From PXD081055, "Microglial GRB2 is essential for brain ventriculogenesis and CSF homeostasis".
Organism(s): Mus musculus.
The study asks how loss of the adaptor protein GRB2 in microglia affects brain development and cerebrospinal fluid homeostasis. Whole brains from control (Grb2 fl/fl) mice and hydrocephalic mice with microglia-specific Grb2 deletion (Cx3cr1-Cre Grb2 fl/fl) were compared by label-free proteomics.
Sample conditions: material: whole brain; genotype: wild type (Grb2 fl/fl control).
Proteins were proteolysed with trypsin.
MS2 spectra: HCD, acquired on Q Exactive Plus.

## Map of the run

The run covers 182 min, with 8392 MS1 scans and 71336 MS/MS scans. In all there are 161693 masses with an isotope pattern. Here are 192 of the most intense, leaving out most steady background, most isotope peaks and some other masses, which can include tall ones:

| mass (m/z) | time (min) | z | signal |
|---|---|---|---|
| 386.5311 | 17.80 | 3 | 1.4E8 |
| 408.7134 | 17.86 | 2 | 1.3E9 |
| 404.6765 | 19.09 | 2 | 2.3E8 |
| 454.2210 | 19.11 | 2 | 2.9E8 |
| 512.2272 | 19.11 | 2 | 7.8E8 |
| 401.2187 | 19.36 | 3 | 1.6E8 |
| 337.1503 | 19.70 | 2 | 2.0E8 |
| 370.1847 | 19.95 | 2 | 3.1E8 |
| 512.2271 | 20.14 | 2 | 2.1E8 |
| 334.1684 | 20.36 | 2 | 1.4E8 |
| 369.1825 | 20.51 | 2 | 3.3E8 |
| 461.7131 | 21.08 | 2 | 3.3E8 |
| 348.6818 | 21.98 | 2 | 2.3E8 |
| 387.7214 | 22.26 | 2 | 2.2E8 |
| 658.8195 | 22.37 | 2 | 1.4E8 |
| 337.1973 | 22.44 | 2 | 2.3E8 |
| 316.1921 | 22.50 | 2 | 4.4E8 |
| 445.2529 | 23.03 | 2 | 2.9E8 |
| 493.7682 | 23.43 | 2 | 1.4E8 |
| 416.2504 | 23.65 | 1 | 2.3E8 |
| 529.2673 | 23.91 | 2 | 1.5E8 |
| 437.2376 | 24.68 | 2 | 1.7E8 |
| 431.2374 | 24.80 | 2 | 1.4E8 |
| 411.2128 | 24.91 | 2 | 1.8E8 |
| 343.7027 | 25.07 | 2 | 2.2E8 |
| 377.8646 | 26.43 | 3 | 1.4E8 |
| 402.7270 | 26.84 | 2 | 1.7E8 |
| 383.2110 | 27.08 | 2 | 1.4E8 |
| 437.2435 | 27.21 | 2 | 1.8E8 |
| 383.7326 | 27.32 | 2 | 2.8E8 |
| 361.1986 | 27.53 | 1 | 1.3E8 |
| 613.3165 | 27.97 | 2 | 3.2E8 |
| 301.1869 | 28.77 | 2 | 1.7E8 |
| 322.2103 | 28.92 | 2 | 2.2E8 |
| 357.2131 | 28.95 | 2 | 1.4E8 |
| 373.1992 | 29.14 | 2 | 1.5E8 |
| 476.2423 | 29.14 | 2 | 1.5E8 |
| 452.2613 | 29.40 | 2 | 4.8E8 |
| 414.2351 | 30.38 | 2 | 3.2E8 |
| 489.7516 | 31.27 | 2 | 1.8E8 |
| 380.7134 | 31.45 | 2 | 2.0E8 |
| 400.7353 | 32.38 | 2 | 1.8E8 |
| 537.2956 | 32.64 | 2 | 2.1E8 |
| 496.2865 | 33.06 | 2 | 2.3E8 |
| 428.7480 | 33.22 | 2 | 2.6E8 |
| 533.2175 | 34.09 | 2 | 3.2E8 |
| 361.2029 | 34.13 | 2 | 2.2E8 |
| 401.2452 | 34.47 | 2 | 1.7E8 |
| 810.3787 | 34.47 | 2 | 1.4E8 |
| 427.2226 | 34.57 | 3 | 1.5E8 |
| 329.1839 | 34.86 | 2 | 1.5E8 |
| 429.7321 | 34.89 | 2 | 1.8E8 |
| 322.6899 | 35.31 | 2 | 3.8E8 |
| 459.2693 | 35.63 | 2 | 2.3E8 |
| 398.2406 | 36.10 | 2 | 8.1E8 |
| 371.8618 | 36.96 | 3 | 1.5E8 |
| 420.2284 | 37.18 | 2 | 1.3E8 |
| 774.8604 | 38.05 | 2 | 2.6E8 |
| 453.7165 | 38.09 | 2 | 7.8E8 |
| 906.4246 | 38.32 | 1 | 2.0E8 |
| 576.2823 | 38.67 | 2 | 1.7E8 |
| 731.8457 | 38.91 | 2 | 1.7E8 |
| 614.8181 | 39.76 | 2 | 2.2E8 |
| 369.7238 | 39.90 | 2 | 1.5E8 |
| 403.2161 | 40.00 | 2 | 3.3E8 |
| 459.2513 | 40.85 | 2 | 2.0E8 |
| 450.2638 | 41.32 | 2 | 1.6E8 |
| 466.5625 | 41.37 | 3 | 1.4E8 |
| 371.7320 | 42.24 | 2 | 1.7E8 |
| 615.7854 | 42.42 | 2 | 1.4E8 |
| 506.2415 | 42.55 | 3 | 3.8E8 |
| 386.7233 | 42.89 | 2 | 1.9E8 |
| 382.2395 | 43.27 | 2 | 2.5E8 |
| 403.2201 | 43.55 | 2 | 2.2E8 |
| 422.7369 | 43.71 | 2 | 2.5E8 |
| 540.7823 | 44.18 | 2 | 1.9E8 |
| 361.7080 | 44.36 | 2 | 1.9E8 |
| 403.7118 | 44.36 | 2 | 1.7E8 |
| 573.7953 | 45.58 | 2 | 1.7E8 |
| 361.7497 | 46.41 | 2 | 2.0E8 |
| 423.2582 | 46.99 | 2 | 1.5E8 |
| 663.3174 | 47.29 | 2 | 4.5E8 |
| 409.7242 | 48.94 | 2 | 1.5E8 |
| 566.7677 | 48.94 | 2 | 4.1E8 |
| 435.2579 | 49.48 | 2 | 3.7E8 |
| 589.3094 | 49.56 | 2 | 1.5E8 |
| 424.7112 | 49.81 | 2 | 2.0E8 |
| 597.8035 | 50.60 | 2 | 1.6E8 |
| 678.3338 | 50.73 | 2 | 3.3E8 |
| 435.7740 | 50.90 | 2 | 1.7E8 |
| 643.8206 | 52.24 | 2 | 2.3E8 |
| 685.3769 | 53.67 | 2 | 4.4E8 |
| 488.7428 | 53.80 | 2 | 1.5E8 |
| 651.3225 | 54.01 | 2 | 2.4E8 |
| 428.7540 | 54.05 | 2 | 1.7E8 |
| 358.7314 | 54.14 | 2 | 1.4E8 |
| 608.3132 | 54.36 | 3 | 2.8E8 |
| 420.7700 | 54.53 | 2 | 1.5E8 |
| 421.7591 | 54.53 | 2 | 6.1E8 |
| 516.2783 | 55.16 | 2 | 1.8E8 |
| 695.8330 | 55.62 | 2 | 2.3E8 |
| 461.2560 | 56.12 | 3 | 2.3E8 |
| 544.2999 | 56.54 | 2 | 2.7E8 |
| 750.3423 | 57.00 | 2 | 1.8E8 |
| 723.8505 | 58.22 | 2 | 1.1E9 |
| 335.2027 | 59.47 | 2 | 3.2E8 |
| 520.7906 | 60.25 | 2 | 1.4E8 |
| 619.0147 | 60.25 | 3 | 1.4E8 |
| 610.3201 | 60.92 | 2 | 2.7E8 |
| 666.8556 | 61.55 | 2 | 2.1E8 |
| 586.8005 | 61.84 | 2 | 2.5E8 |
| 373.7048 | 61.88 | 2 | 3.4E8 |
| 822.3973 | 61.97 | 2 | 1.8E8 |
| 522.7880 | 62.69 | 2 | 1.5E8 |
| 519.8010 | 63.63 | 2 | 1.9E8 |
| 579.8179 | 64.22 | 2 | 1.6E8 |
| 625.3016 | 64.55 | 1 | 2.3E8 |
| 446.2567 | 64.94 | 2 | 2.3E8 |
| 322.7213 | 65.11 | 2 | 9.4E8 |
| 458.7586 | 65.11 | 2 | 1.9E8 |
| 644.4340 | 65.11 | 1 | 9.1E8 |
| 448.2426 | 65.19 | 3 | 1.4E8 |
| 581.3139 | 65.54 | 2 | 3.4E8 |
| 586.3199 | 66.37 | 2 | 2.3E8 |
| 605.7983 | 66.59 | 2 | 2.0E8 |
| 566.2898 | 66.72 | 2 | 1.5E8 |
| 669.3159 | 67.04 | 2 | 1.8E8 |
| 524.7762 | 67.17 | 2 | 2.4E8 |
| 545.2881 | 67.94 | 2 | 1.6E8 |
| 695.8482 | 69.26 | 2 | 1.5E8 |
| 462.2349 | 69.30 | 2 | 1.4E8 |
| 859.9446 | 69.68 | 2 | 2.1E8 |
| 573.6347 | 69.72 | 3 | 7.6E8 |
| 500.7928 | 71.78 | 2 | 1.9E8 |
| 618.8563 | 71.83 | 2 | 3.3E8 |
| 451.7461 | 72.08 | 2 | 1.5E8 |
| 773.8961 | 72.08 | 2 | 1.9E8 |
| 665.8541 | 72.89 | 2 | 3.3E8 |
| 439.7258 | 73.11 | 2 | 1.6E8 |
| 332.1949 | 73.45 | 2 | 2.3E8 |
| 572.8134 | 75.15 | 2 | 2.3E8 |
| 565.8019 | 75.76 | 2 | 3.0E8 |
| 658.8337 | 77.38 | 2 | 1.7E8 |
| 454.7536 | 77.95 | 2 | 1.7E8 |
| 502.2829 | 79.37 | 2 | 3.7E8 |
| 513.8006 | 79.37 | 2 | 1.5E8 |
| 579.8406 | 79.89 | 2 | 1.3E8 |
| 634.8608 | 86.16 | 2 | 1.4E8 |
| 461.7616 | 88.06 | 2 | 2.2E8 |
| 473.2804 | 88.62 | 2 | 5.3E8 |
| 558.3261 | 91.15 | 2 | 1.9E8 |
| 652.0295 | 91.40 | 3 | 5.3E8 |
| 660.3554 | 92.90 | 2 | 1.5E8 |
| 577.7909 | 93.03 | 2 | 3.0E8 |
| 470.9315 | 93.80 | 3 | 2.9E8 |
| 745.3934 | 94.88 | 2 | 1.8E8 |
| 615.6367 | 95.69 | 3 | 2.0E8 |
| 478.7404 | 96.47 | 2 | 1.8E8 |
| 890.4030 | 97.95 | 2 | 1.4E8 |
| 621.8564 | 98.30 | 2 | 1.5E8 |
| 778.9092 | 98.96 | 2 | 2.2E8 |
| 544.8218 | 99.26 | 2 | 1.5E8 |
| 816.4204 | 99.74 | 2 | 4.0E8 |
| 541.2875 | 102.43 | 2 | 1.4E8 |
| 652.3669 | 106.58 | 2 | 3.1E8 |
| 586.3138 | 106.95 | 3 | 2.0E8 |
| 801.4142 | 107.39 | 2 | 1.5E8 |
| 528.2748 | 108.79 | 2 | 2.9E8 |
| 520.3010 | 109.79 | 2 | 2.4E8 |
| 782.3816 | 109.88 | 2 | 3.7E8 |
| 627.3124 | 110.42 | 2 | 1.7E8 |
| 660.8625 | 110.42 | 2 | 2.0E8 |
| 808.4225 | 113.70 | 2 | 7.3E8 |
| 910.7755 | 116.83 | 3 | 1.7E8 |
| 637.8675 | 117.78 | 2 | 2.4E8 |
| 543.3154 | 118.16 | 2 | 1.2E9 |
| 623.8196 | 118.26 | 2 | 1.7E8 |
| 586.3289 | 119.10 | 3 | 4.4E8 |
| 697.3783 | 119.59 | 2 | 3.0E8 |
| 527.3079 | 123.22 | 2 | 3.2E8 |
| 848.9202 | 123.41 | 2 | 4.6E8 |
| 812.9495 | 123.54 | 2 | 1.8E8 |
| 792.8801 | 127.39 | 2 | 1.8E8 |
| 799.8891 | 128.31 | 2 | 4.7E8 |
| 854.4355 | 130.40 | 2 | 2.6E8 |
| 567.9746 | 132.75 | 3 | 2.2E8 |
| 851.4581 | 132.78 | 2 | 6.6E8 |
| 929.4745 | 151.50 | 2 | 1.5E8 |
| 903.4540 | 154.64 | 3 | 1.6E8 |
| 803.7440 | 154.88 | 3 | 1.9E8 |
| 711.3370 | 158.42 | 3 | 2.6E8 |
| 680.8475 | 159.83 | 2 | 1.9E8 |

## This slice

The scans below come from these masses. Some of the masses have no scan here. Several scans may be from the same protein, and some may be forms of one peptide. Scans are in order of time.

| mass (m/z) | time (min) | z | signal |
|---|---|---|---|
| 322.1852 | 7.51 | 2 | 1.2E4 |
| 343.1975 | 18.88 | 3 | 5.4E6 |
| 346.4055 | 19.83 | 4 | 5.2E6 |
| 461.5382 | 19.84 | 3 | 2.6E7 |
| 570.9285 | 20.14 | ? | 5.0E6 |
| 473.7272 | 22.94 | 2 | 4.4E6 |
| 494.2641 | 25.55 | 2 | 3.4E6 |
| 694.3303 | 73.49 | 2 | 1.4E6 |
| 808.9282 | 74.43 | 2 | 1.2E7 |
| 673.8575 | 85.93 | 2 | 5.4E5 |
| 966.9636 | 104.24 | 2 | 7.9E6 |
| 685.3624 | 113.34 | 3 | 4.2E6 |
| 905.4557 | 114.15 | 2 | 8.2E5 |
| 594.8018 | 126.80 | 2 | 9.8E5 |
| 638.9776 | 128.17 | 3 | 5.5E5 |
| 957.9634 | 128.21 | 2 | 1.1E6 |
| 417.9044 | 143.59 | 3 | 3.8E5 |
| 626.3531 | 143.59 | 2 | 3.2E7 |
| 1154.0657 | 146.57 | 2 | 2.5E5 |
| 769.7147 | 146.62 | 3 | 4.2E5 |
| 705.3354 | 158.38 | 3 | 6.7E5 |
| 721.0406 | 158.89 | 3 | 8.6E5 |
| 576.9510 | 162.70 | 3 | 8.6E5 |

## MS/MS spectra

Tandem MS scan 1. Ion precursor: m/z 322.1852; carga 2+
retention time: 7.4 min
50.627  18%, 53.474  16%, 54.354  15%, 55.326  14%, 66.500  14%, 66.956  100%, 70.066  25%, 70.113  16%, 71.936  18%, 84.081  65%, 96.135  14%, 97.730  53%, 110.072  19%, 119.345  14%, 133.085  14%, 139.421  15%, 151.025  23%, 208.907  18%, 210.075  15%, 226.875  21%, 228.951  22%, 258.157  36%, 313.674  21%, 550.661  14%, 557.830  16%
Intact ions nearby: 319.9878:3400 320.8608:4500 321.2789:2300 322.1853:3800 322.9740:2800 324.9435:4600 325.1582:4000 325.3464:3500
Peak assignments: none made
Interpretation: none found

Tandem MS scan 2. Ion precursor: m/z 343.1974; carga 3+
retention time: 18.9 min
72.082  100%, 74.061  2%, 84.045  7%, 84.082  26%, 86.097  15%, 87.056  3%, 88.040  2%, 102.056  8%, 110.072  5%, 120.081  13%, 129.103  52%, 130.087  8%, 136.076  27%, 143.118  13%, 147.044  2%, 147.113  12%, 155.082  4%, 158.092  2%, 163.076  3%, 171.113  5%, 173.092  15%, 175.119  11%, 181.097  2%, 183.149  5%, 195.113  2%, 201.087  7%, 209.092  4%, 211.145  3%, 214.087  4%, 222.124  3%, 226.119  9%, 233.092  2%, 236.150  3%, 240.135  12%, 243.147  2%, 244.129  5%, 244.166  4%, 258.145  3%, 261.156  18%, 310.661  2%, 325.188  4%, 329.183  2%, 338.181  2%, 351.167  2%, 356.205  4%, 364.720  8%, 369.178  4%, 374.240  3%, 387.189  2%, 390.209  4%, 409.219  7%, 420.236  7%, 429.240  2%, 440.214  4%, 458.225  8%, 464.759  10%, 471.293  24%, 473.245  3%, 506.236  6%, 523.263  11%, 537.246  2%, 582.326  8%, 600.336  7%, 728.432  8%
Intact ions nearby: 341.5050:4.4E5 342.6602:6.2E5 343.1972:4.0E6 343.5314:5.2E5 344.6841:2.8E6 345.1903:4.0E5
Peak assignments: immonium V = 72.08, y1-H2O = 129.10, immonium K-NH3 = 84.08, y4 = 471.29, y2 = 261.16, immonium L/I = 86.10, internal AE-CO = 173.09, a2 = 143.12, internal EK-H2O = 240.14, y1 = 147.11, y8++ = 464.76, internal AEKE = 458.23, y5-H2O = 582.33, y1-NH3 = 130.09, y6 = 728.43, y6++ = 364.72, immonium E = 102.06, y7-H2O++ = 420.24, internal AE = 201.09, immonium E-H2O = 84.05, y5 = 600.34, b2 = 171.11, y2-NH3 = 244.13, internal PI-CO = 183.15, internal PIN = 325.19, internal EKE-H2O = 369.18, y6-NH3++ = 356.21, internal EK = 258.15, y4++ = 236.15, internal PI = 211.15, y3 = 374.24, immonium N = 87.06, internal EKE = 387.19, internal AEK = 329.18, y7++ = 429.24, y1++ = 74.06, y2-H2O = 243.15
Interpretation: VAEKEPINK (99%)

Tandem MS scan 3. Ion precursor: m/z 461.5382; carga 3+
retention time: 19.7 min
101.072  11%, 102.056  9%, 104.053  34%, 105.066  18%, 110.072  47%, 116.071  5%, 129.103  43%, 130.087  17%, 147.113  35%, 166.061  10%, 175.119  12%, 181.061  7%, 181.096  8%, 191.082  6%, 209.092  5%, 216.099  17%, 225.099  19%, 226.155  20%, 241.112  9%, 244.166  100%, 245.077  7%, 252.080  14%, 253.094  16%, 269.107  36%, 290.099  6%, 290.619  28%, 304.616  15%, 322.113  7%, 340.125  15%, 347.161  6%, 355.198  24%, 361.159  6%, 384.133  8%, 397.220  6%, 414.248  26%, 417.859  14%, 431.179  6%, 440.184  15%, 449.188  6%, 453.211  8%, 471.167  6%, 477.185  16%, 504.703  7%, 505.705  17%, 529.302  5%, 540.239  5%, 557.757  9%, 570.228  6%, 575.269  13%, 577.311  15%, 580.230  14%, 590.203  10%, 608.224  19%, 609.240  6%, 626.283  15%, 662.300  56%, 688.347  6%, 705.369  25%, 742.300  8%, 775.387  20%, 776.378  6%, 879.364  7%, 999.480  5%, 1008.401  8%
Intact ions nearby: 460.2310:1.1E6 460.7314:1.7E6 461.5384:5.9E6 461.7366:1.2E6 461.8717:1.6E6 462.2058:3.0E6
Peak assignments: y2 = 244.17, y6 = 662.30, immonium H = 110.07, y1-H2O = 129.10, b2 = 269.11, y1 = 147.11, immonium M = 104.05, y3-H2O = 355.20, y2-H2O = 226.16, y7 = 775.39, b5 = 608.22, internal SH = 225.10, b9++ = 505.71, y1-NH3 = 130.09, internal HD = 253.09, internal HDSH = 477.19, internal HDS = 340.13, b5++ = 304.62, y11++ = 626.28, y11+++ = 417.86, a5 = 580.23, y5 = 575.27, a2 = 241.11, y10++ = 557.76, immonium E = 102.06, b3 = 384.13, internal DSHL = 453.21, internal HDS-H2O = 322.11, internal DE = 245.08, b4 = 471.17, internal SSD = 290.10, b6++ = 361.16, b10++ = 570.23, y9 = 999.48
Interpretation: MHDSHLSSDEPK (99%)

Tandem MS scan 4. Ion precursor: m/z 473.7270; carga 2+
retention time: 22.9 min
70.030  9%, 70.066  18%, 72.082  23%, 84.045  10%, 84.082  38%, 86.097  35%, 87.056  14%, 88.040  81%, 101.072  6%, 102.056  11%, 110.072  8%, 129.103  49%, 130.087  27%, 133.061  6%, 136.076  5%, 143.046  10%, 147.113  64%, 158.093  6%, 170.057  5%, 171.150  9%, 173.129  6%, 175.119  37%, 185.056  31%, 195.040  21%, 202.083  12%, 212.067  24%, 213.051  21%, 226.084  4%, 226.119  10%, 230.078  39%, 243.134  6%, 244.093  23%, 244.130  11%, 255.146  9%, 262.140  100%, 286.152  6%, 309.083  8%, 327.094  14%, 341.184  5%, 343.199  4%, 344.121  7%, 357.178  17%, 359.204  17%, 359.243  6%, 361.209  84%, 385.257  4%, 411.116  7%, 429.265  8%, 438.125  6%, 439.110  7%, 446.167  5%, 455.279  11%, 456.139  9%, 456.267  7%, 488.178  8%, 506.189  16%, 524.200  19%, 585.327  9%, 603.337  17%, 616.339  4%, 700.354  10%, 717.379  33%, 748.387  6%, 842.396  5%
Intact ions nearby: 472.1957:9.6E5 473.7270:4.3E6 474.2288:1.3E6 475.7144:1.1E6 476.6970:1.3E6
Peak assignments: y2 = 262.14, y3 = 361.21, a1 = 88.04, y1 = 147.11, y1-H2O = 129.10, b2 = 230.08, immonium K-NH3 = 84.08, immonium L/I = 86.10, y6 = 717.38, y1-NH3 = 130.09, b2-H2O = 212.07, internal NE = 244.09, immonium V = 72.08, b2-NH3 = 213.05, internal NEI = 357.18, y5 = 603.34, immonium N = 87.06, b3-NH3 = 327.09, a2 = 202.08, immonium E = 102.06, y2-H2O = 244.13, immonium E-H2O = 84.05, y6-NH3 = 700.35, y5-H2O = 585.33, b4-NH3 = 456.14, b3 = 344.12, internal EI = 243.13, internal NE-H2O = 226.08, y3-H2O = 343.20
Interpretation: DNNEIVDK (99%)

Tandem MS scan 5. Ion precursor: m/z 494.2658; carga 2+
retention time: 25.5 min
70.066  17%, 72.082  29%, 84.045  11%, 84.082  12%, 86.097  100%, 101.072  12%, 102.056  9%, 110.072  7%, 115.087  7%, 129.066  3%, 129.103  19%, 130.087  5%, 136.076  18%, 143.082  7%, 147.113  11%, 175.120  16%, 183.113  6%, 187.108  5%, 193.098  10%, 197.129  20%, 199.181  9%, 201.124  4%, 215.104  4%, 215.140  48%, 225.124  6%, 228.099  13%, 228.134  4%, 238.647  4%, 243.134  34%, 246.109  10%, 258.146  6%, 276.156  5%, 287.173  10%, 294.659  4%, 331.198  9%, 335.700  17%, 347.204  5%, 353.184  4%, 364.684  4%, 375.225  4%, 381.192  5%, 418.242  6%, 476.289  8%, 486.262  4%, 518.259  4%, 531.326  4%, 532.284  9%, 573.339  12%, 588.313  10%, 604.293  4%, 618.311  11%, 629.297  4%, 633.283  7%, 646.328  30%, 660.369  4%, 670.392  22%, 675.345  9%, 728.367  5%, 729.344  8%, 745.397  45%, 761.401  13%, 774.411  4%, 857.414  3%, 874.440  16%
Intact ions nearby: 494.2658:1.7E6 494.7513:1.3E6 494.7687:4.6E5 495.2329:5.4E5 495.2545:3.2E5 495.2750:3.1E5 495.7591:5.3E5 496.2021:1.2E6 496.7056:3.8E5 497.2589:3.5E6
Peak assignments: immonium L/I = 86.10, a2 = 215.14, y7 = 745.40, b2 = 243.13, y6 = 646.33, immonium V = 72.08, y8 = 874.44, y1 = 175.12, immonium E-H2O = 84.05, y5 = 532.28, immonium E = 102.06, y4 = 418.24, b2-H2O = 225.12, y7-NH3 = 728.37, y3 = 347.20, y6-NH3 = 629.30, y8-NH3 = 857.41
Interpretation: IEVNNATAR (99%)

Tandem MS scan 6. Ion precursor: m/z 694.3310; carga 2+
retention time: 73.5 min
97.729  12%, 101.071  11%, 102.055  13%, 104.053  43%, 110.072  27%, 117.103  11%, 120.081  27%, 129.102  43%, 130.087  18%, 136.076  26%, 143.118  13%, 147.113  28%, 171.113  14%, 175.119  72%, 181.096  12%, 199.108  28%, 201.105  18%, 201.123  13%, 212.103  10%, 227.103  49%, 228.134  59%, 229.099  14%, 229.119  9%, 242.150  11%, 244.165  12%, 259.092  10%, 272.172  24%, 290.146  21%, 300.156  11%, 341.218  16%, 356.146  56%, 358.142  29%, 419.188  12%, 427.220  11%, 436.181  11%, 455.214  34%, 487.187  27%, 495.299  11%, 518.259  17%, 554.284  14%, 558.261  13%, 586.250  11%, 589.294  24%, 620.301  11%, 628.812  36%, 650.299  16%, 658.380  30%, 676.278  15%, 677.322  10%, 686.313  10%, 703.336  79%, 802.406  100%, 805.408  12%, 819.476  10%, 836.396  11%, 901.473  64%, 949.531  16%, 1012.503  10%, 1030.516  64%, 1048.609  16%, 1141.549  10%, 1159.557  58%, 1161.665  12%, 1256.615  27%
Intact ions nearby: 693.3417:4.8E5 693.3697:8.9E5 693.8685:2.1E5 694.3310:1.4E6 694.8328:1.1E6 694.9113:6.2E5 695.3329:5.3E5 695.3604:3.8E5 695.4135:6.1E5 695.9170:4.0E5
Peak assignments: y7 = 802.41, y6 = 703.34, y1 = 175.12, y8 = 901.47, y9 = 1030.52, y10 = 1159.56, internal PEE = 356.15, internal PE = 227.10, immonium M = 104.05, y11++ = 628.81, internal PEEV = 455.21, b3 = 358.14, internal PE-CO = 199.11, y11 = 1256.62, b4 = 487.19, y5 = 589.29, y2 = 290.15, a2 = 201.11, y4 = 518.26, internal AV = 171.11, internal PEEVV = 554.28, b2 = 229.10, internal EV-CO = 201.12, a5 = 558.26, immonium E = 102.06, internal AV-CO = 143.12, y3 = 419.19, y11-NH3++ = 620.30, internal AVE = 300.16, b5 = 586.25, y10-H2O = 1141.55, y9-H2O = 1012.50, internal EE = 259.09, y6-NH3 = 686.31, internal EV = 229.12
Interpretation: MPEEVVNAVEDR (99%)

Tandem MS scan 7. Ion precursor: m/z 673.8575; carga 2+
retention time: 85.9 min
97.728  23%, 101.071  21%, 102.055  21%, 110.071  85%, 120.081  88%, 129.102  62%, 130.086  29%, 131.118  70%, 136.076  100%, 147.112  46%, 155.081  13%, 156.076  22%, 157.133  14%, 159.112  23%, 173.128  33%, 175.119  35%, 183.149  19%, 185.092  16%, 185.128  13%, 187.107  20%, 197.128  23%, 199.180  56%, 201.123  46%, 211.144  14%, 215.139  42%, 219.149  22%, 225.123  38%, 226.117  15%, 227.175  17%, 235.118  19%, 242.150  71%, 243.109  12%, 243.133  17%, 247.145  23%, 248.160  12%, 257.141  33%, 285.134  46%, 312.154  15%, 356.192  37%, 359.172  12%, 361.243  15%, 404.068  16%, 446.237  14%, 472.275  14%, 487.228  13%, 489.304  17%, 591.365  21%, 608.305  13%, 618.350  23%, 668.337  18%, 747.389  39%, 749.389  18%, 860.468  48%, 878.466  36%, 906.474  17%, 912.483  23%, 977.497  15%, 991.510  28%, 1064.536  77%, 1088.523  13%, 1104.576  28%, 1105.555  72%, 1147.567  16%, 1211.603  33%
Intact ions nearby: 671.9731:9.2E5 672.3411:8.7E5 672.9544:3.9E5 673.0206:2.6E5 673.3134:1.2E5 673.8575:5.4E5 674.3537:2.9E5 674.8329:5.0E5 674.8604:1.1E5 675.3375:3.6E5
Peak assignments: y9 = 1105.56, b2 = 242.15, y1-H2O = 129.10, y7 = 860.47, y1 = 147.11, y6 = 747.39, b2-NH3 = 225.12, b3 = 356.19, y1-NH3 = 130.09, y8 = 991.51, y5 = 618.35, immonium E = 102.06, immonium Q = 101.07, y4 = 489.30, y3 = 361.24, y4-NH3 = 472.28, y9-NH3 = 1088.52, b4 = 487.23, y10-H2O++ = 608.31, y2 = 248.16, internal NML = 359.17
Interpretation: LQNMLEEQLTK (90%)

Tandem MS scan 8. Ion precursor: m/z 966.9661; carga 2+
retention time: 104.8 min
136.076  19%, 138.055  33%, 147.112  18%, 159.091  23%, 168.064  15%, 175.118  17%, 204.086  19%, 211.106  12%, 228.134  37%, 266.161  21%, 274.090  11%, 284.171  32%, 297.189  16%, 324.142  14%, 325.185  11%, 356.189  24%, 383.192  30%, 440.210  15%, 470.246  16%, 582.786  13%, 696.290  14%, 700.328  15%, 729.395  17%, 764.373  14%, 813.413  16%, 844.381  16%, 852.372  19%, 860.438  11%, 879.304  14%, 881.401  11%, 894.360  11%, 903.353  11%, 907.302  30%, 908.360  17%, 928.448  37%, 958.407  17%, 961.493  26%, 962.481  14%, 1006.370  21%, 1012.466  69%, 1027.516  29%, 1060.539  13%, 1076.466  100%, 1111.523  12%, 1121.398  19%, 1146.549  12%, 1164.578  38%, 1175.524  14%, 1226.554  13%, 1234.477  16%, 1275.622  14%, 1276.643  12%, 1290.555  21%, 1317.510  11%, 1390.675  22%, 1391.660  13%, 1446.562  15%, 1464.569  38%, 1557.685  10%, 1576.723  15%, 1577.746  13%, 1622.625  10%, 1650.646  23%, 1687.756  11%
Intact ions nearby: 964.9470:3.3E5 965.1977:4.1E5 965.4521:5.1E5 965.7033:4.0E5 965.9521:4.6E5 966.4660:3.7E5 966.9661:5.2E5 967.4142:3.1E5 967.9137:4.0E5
Peak assignments: b2 = 228.13, y8 = 961.49, b3 = 356.19, immonium W = 159.09, y1 = 147.11, y6 = 729.40, y12 = 1391.66, y13 = 1577.75, y11 = 1276.64, b2-NH3 = 211.11, y14-H2O = 1687.76, y7 = 860.44
Interpretation: VQQWDSQ[+0.9840]VTMGHLFQK (95%)

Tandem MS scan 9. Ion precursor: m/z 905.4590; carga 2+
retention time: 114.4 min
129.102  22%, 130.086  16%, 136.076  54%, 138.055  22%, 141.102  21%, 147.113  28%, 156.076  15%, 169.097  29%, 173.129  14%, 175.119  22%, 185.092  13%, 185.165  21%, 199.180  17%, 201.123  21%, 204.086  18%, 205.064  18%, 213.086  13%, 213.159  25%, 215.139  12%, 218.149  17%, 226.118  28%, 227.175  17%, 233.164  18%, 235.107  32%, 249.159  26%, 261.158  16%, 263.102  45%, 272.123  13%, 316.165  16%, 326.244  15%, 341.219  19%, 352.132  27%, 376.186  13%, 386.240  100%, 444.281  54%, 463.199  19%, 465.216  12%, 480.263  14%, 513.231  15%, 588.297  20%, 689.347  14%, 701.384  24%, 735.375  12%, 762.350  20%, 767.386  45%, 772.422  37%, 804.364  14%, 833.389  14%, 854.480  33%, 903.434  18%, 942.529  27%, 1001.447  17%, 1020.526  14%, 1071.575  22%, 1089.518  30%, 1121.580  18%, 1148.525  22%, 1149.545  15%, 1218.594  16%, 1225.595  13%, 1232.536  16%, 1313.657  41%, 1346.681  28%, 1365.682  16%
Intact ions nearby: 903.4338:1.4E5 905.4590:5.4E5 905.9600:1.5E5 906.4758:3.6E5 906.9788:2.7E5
Peak assignments: y4 = 386.24, immonium Y = 136.08, y15++ = 767.39, y8 = 772.42, y1 = 147.11, y10 = 942.53, a2 = 249.16, y7 = 701.38, y11 = 1071.58, y1-H2O = 129.10, y2-NH3 = 201.12, y6 = 588.30, internal PAFM[+15.9949] = 463.20, y2 = 218.15, y12 = 1218.59, y13 = 1365.68, internal PAF = 316.17, y1-NH3 = 130.09
Interpretation: LYPAFM[+15.9949]EGIALSDPAAK (99%)

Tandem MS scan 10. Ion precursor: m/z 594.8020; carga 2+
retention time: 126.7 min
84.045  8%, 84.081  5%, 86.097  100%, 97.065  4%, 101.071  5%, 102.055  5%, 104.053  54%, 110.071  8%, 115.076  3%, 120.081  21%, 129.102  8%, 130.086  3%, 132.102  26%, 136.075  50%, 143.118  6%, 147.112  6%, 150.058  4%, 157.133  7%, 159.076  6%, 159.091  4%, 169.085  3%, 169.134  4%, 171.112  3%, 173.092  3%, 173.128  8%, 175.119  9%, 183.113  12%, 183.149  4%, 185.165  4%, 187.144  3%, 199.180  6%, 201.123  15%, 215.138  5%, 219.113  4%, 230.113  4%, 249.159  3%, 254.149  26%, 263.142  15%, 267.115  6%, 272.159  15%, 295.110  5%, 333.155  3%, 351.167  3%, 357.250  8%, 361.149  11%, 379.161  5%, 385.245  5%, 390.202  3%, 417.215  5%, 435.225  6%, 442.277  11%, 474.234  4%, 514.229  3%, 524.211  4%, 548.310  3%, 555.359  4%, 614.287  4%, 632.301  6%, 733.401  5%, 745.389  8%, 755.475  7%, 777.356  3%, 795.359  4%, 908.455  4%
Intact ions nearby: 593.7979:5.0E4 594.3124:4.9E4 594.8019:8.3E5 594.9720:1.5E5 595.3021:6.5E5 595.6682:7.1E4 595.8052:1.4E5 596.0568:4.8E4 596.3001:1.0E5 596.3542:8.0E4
Peak assignments: immonium L/I = 86.10, immonium M = 104.05, immonium Y = 136.08, y1 = 132.10, b3-H2O = 254.15, b3 = 272.16, b2 = 201.12, y2 = 263.14, b2-H2O = 183.11, b8-H2O = 745.39, a4 = 357.25, a2 = 173.13, internal YM-CO = 267.12, internal SAIY = 435.23, internal SA = 159.08, b4 = 385.25, internal YM = 295.11, internal YGGT = 379.16, b9-H2O = 908.46, b5 = 548.31
Interpretation: LSAIYGGTYML (99%)

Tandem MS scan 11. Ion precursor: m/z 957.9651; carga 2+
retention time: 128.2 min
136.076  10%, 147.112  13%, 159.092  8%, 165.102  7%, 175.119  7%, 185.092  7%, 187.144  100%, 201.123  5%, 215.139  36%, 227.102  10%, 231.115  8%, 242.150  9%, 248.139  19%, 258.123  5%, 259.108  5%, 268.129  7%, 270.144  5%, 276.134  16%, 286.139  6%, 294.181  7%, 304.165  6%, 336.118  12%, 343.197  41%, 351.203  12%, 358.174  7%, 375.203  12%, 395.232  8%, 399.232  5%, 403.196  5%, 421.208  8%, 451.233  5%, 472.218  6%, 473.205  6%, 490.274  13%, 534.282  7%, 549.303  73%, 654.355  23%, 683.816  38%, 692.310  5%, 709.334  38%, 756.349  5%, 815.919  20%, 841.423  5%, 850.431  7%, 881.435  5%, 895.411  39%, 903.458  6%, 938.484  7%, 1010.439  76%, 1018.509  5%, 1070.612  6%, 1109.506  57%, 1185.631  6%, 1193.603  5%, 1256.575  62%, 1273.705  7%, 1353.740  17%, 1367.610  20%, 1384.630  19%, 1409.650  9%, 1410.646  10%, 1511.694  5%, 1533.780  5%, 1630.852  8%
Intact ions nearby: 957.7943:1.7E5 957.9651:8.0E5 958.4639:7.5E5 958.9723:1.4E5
Peak assignments: y8 = 1010.44, y5 = 549.30, y10 = 1256.58, y9 = 1109.51, y7 = 895.41, y6 = 709.33, b11++ = 683.82, y11-NH3 = 1367.61, y11 = 1384.63, internal QF-CO = 248.14, internal QF = 276.13, y1 = 147.11, y3 = 351.20, internal VQF = 375.20, immonium W = 159.09, y2 = 294.18, y6-NH3 = 692.31, internal PTGF = 403.20
Interpretation: SRTSVQFVDWC[+57.0215]PTGFK (99%)

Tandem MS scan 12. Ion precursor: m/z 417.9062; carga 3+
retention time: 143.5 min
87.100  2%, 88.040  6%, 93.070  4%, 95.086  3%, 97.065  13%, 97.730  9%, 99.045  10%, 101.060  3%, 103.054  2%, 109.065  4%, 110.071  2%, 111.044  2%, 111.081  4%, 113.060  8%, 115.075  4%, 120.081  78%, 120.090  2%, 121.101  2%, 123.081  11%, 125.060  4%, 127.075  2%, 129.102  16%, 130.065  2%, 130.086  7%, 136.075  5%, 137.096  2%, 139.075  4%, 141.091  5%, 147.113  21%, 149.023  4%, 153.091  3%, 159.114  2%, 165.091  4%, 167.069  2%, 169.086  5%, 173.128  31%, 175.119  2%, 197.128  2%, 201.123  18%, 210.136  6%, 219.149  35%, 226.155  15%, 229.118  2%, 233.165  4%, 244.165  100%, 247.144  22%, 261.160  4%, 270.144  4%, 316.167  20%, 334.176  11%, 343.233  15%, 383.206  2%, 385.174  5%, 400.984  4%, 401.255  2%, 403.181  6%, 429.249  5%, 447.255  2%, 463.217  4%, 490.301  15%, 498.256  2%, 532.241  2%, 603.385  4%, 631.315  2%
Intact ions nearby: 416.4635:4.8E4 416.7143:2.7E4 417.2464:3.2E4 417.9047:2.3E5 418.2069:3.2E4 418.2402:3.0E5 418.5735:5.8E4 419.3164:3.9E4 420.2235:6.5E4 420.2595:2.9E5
Peak assignments: y2 = 244.17, immonium F = 120.08, a2 = 219.15, internal SI-CO = 173.13, b2 = 247.14, y1 = 147.11, b3-H2O = 316.17, internal SI = 201.12, y1-H2O = 129.10, y3 = 343.23, y2-H2O = 226.16, y4 = 490.30, b3 = 334.18, y1-NH3 = 130.09, immonium D = 88.04, internal SISD = 403.18, b4-H2O = 429.25, y5 = 603.39, internal LF = 261.16, internal SDLF = 463.22, internal LF-CO = 233.17, internal DL = 229.12, b4 = 447.26, internal VP = 197.13
Interpretation: FVSISDLFVPK (99%)

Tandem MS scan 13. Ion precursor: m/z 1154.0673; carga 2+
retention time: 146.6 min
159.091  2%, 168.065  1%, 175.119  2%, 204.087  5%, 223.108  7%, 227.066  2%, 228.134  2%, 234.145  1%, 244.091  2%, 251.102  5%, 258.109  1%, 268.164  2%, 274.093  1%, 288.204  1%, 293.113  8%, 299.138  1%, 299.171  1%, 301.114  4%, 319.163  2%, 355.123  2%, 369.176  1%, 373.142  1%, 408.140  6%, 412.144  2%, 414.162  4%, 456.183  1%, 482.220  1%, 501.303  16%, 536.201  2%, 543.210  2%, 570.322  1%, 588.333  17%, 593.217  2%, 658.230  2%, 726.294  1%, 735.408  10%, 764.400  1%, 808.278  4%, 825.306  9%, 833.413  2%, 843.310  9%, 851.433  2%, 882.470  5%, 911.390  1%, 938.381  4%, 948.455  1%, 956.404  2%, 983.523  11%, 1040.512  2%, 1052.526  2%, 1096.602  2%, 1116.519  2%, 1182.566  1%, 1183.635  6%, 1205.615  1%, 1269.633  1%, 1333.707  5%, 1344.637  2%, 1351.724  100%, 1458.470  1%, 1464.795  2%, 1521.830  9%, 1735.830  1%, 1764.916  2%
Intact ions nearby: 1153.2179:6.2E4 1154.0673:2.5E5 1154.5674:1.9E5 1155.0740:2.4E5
Peak assignments: y13 = 1351.72, y6 = 588.33, y5 = 501.30, y9 = 983.52, y7 = 735.41, y15 = 1521.83, b7-H2O = 825.31, b7 = 843.31, internal YE = 293.11, a2 = 223.11, y11 = 1183.64, internal YED = 408.14, b2 = 251.10, y13-H2O = 1333.71, y8 = 882.47, b8-H2O = 938.38, internal DQG = 301.11, b3 = 414.16, b8 = 956.40, b5 = 658.23, internal YEDQ = 536.20, internal DQ = 244.09, y17 = 1764.92, b4 = 543.21, internal GIP = 268.16, y14 = 1464.80, y10 = 1096.60, y6-H2O = 570.32, internal QGI = 299.17
Interpretation: SYYEDQGIPASITFFSPSGLK (99%)

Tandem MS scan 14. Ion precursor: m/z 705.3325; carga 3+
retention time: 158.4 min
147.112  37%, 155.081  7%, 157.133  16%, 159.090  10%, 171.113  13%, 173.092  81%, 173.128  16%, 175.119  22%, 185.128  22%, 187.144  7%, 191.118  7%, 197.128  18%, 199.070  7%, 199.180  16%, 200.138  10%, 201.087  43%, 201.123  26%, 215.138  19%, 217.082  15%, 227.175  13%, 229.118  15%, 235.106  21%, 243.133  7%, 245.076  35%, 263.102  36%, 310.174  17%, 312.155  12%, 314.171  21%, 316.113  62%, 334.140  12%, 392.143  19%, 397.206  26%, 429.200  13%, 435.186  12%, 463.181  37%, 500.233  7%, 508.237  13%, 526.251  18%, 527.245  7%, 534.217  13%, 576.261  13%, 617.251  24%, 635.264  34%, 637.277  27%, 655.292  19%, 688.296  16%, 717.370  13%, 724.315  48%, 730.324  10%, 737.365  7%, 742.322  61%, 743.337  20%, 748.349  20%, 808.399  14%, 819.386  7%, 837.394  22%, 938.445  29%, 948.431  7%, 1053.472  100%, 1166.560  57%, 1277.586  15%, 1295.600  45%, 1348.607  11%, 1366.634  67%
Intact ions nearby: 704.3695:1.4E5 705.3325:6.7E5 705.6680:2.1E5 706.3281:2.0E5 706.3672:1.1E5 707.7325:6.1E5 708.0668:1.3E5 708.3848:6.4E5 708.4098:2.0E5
Peak assignments: none made
Interpretation: unidentified

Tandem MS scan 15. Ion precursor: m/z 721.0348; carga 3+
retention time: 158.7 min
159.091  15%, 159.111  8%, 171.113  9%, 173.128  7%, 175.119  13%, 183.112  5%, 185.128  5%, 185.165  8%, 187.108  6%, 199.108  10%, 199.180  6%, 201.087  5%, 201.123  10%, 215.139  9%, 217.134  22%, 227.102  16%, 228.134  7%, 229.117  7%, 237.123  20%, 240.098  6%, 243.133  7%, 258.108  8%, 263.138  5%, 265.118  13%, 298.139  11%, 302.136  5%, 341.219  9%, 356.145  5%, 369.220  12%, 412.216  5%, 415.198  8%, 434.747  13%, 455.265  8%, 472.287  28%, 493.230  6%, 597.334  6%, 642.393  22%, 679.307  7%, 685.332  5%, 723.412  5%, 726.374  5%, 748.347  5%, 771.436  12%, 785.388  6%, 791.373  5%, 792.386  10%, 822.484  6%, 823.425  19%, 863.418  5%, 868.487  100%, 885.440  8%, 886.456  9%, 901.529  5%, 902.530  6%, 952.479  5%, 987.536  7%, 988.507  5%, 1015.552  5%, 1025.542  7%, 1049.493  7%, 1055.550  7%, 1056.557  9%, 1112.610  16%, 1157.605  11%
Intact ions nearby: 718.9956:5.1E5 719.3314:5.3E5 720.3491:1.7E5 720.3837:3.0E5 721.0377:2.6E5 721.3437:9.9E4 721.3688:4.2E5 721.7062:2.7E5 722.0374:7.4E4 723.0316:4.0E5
Peak assignments: y8 = 868.49, y4 = 472.29, y6 = 642.39, a2 = 237.12, internal PE = 227.10, y10 = 1112.61, immonium W = 159.09, y1 = 175.12, b2 = 265.12, y8++ = 434.75, y7 = 771.44, internal PEA = 298.14, internal PE-CO = 199.11, internal SL = 201.12, b6 = 792.39, internal LE-CO = 215.14, internal AV = 171.11, internal LDW = 415.20, y4-NH3 = 455.27, internal EQ = 258.11, internal LD = 229.12, internal SL-CO = 173.13, b5 = 679.31, internal LE = 243.13, b8 = 1049.49, y4-NH3++ = 228.13, internal EQ-H2O = 240.10, b4 = 493.23, internal SL-H2O = 183.11, y9 = 1015.55, internal EA = 201.09
Interpretation: TYLDWLEQPFPEAVPSLR (99%)

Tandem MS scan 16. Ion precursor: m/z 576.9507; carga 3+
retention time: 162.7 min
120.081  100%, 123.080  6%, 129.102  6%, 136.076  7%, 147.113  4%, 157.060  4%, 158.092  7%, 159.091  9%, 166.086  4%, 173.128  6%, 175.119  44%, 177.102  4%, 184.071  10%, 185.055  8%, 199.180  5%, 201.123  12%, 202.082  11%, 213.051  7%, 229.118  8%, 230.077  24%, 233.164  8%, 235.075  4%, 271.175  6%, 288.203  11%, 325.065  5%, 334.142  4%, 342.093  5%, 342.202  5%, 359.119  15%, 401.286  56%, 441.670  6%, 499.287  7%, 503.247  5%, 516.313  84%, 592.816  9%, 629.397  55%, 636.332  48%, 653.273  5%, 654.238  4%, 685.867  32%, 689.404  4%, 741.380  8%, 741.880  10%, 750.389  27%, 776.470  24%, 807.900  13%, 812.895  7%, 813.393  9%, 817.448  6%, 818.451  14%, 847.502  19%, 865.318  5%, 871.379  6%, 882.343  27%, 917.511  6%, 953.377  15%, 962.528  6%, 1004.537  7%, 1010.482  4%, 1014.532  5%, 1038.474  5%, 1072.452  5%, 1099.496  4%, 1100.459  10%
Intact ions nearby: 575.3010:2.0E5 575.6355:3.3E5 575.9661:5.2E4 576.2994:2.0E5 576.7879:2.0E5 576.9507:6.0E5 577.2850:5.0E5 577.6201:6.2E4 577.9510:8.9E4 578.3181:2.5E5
Peak assignments: none made
Interpretation: not identified

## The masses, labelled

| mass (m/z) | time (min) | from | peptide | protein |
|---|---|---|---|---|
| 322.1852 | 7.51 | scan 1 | unknown | - |
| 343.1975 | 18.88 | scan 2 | VAEKEPINK | Abr |
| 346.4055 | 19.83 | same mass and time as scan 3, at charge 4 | MHDSHLSSDEPK | Slc1a2 |
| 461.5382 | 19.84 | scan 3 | MHDSHLSSDEPK | Slc1a2 |
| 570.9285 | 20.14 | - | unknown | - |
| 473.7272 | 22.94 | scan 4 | DNNEIVDK | Abr |
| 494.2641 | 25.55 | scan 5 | IEVNNATAR | Rbfox1 (or a close relative) |
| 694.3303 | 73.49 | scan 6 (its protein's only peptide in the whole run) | MPEEVVNAVEDR | Rgma (rests on one peptide) |
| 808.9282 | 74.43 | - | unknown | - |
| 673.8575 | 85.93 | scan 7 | LQNMLEEQLTK | Gripap1 |
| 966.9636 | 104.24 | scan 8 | VQQWDSQ[+0.9840]VTMGHLFQK | Abr |
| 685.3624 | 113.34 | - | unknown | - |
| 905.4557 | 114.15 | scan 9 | LYPAFM[+15.9949]EGIALSDPAAK | Abr |
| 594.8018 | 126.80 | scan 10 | LSAIYGGTYML | Gdi2 (or a close relative) |
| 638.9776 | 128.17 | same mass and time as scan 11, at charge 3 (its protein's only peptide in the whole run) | SRTSVQFVDWC[+57.0215]PTGFK | Tubal3 (rests on one peptide) |
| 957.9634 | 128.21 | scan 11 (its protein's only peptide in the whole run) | SRTSVQFVDWC[+57.0215]PTGFK | Tubal3 (rests on one peptide) |
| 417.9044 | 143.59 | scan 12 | FVSISDLFVPK | Gdi2 |
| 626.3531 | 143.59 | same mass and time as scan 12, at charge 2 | FVSISDLFVPK | Gdi2 |
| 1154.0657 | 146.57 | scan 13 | SYYEDQGIPASITFFSPSGLK | Uros |
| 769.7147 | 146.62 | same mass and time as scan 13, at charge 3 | SYYEDQGIPASITFFSPSGLK | Uros |
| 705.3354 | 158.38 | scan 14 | unknown | - |
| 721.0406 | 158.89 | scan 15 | TYLDWLEQPFPEAVPSLR | Mboat7 |
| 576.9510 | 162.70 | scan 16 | unknown | - |

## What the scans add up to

- Scans 2, 4, 8 and 9: 4 peptides of Active breakpoint cluster region-related protein (Abr, Q5SSL4). These scans cover residues 161-176, 582-589, 737-753 and 782-790 of its 859 residues.
- Scans 10 and 12: 2 peptides of Rab GDP dissociation inhibitor beta (Gdi2, Q61598). These scans cover residues 241-251 and 380-390 of its 445 residues. 1 of the peptides could also come from a close relative.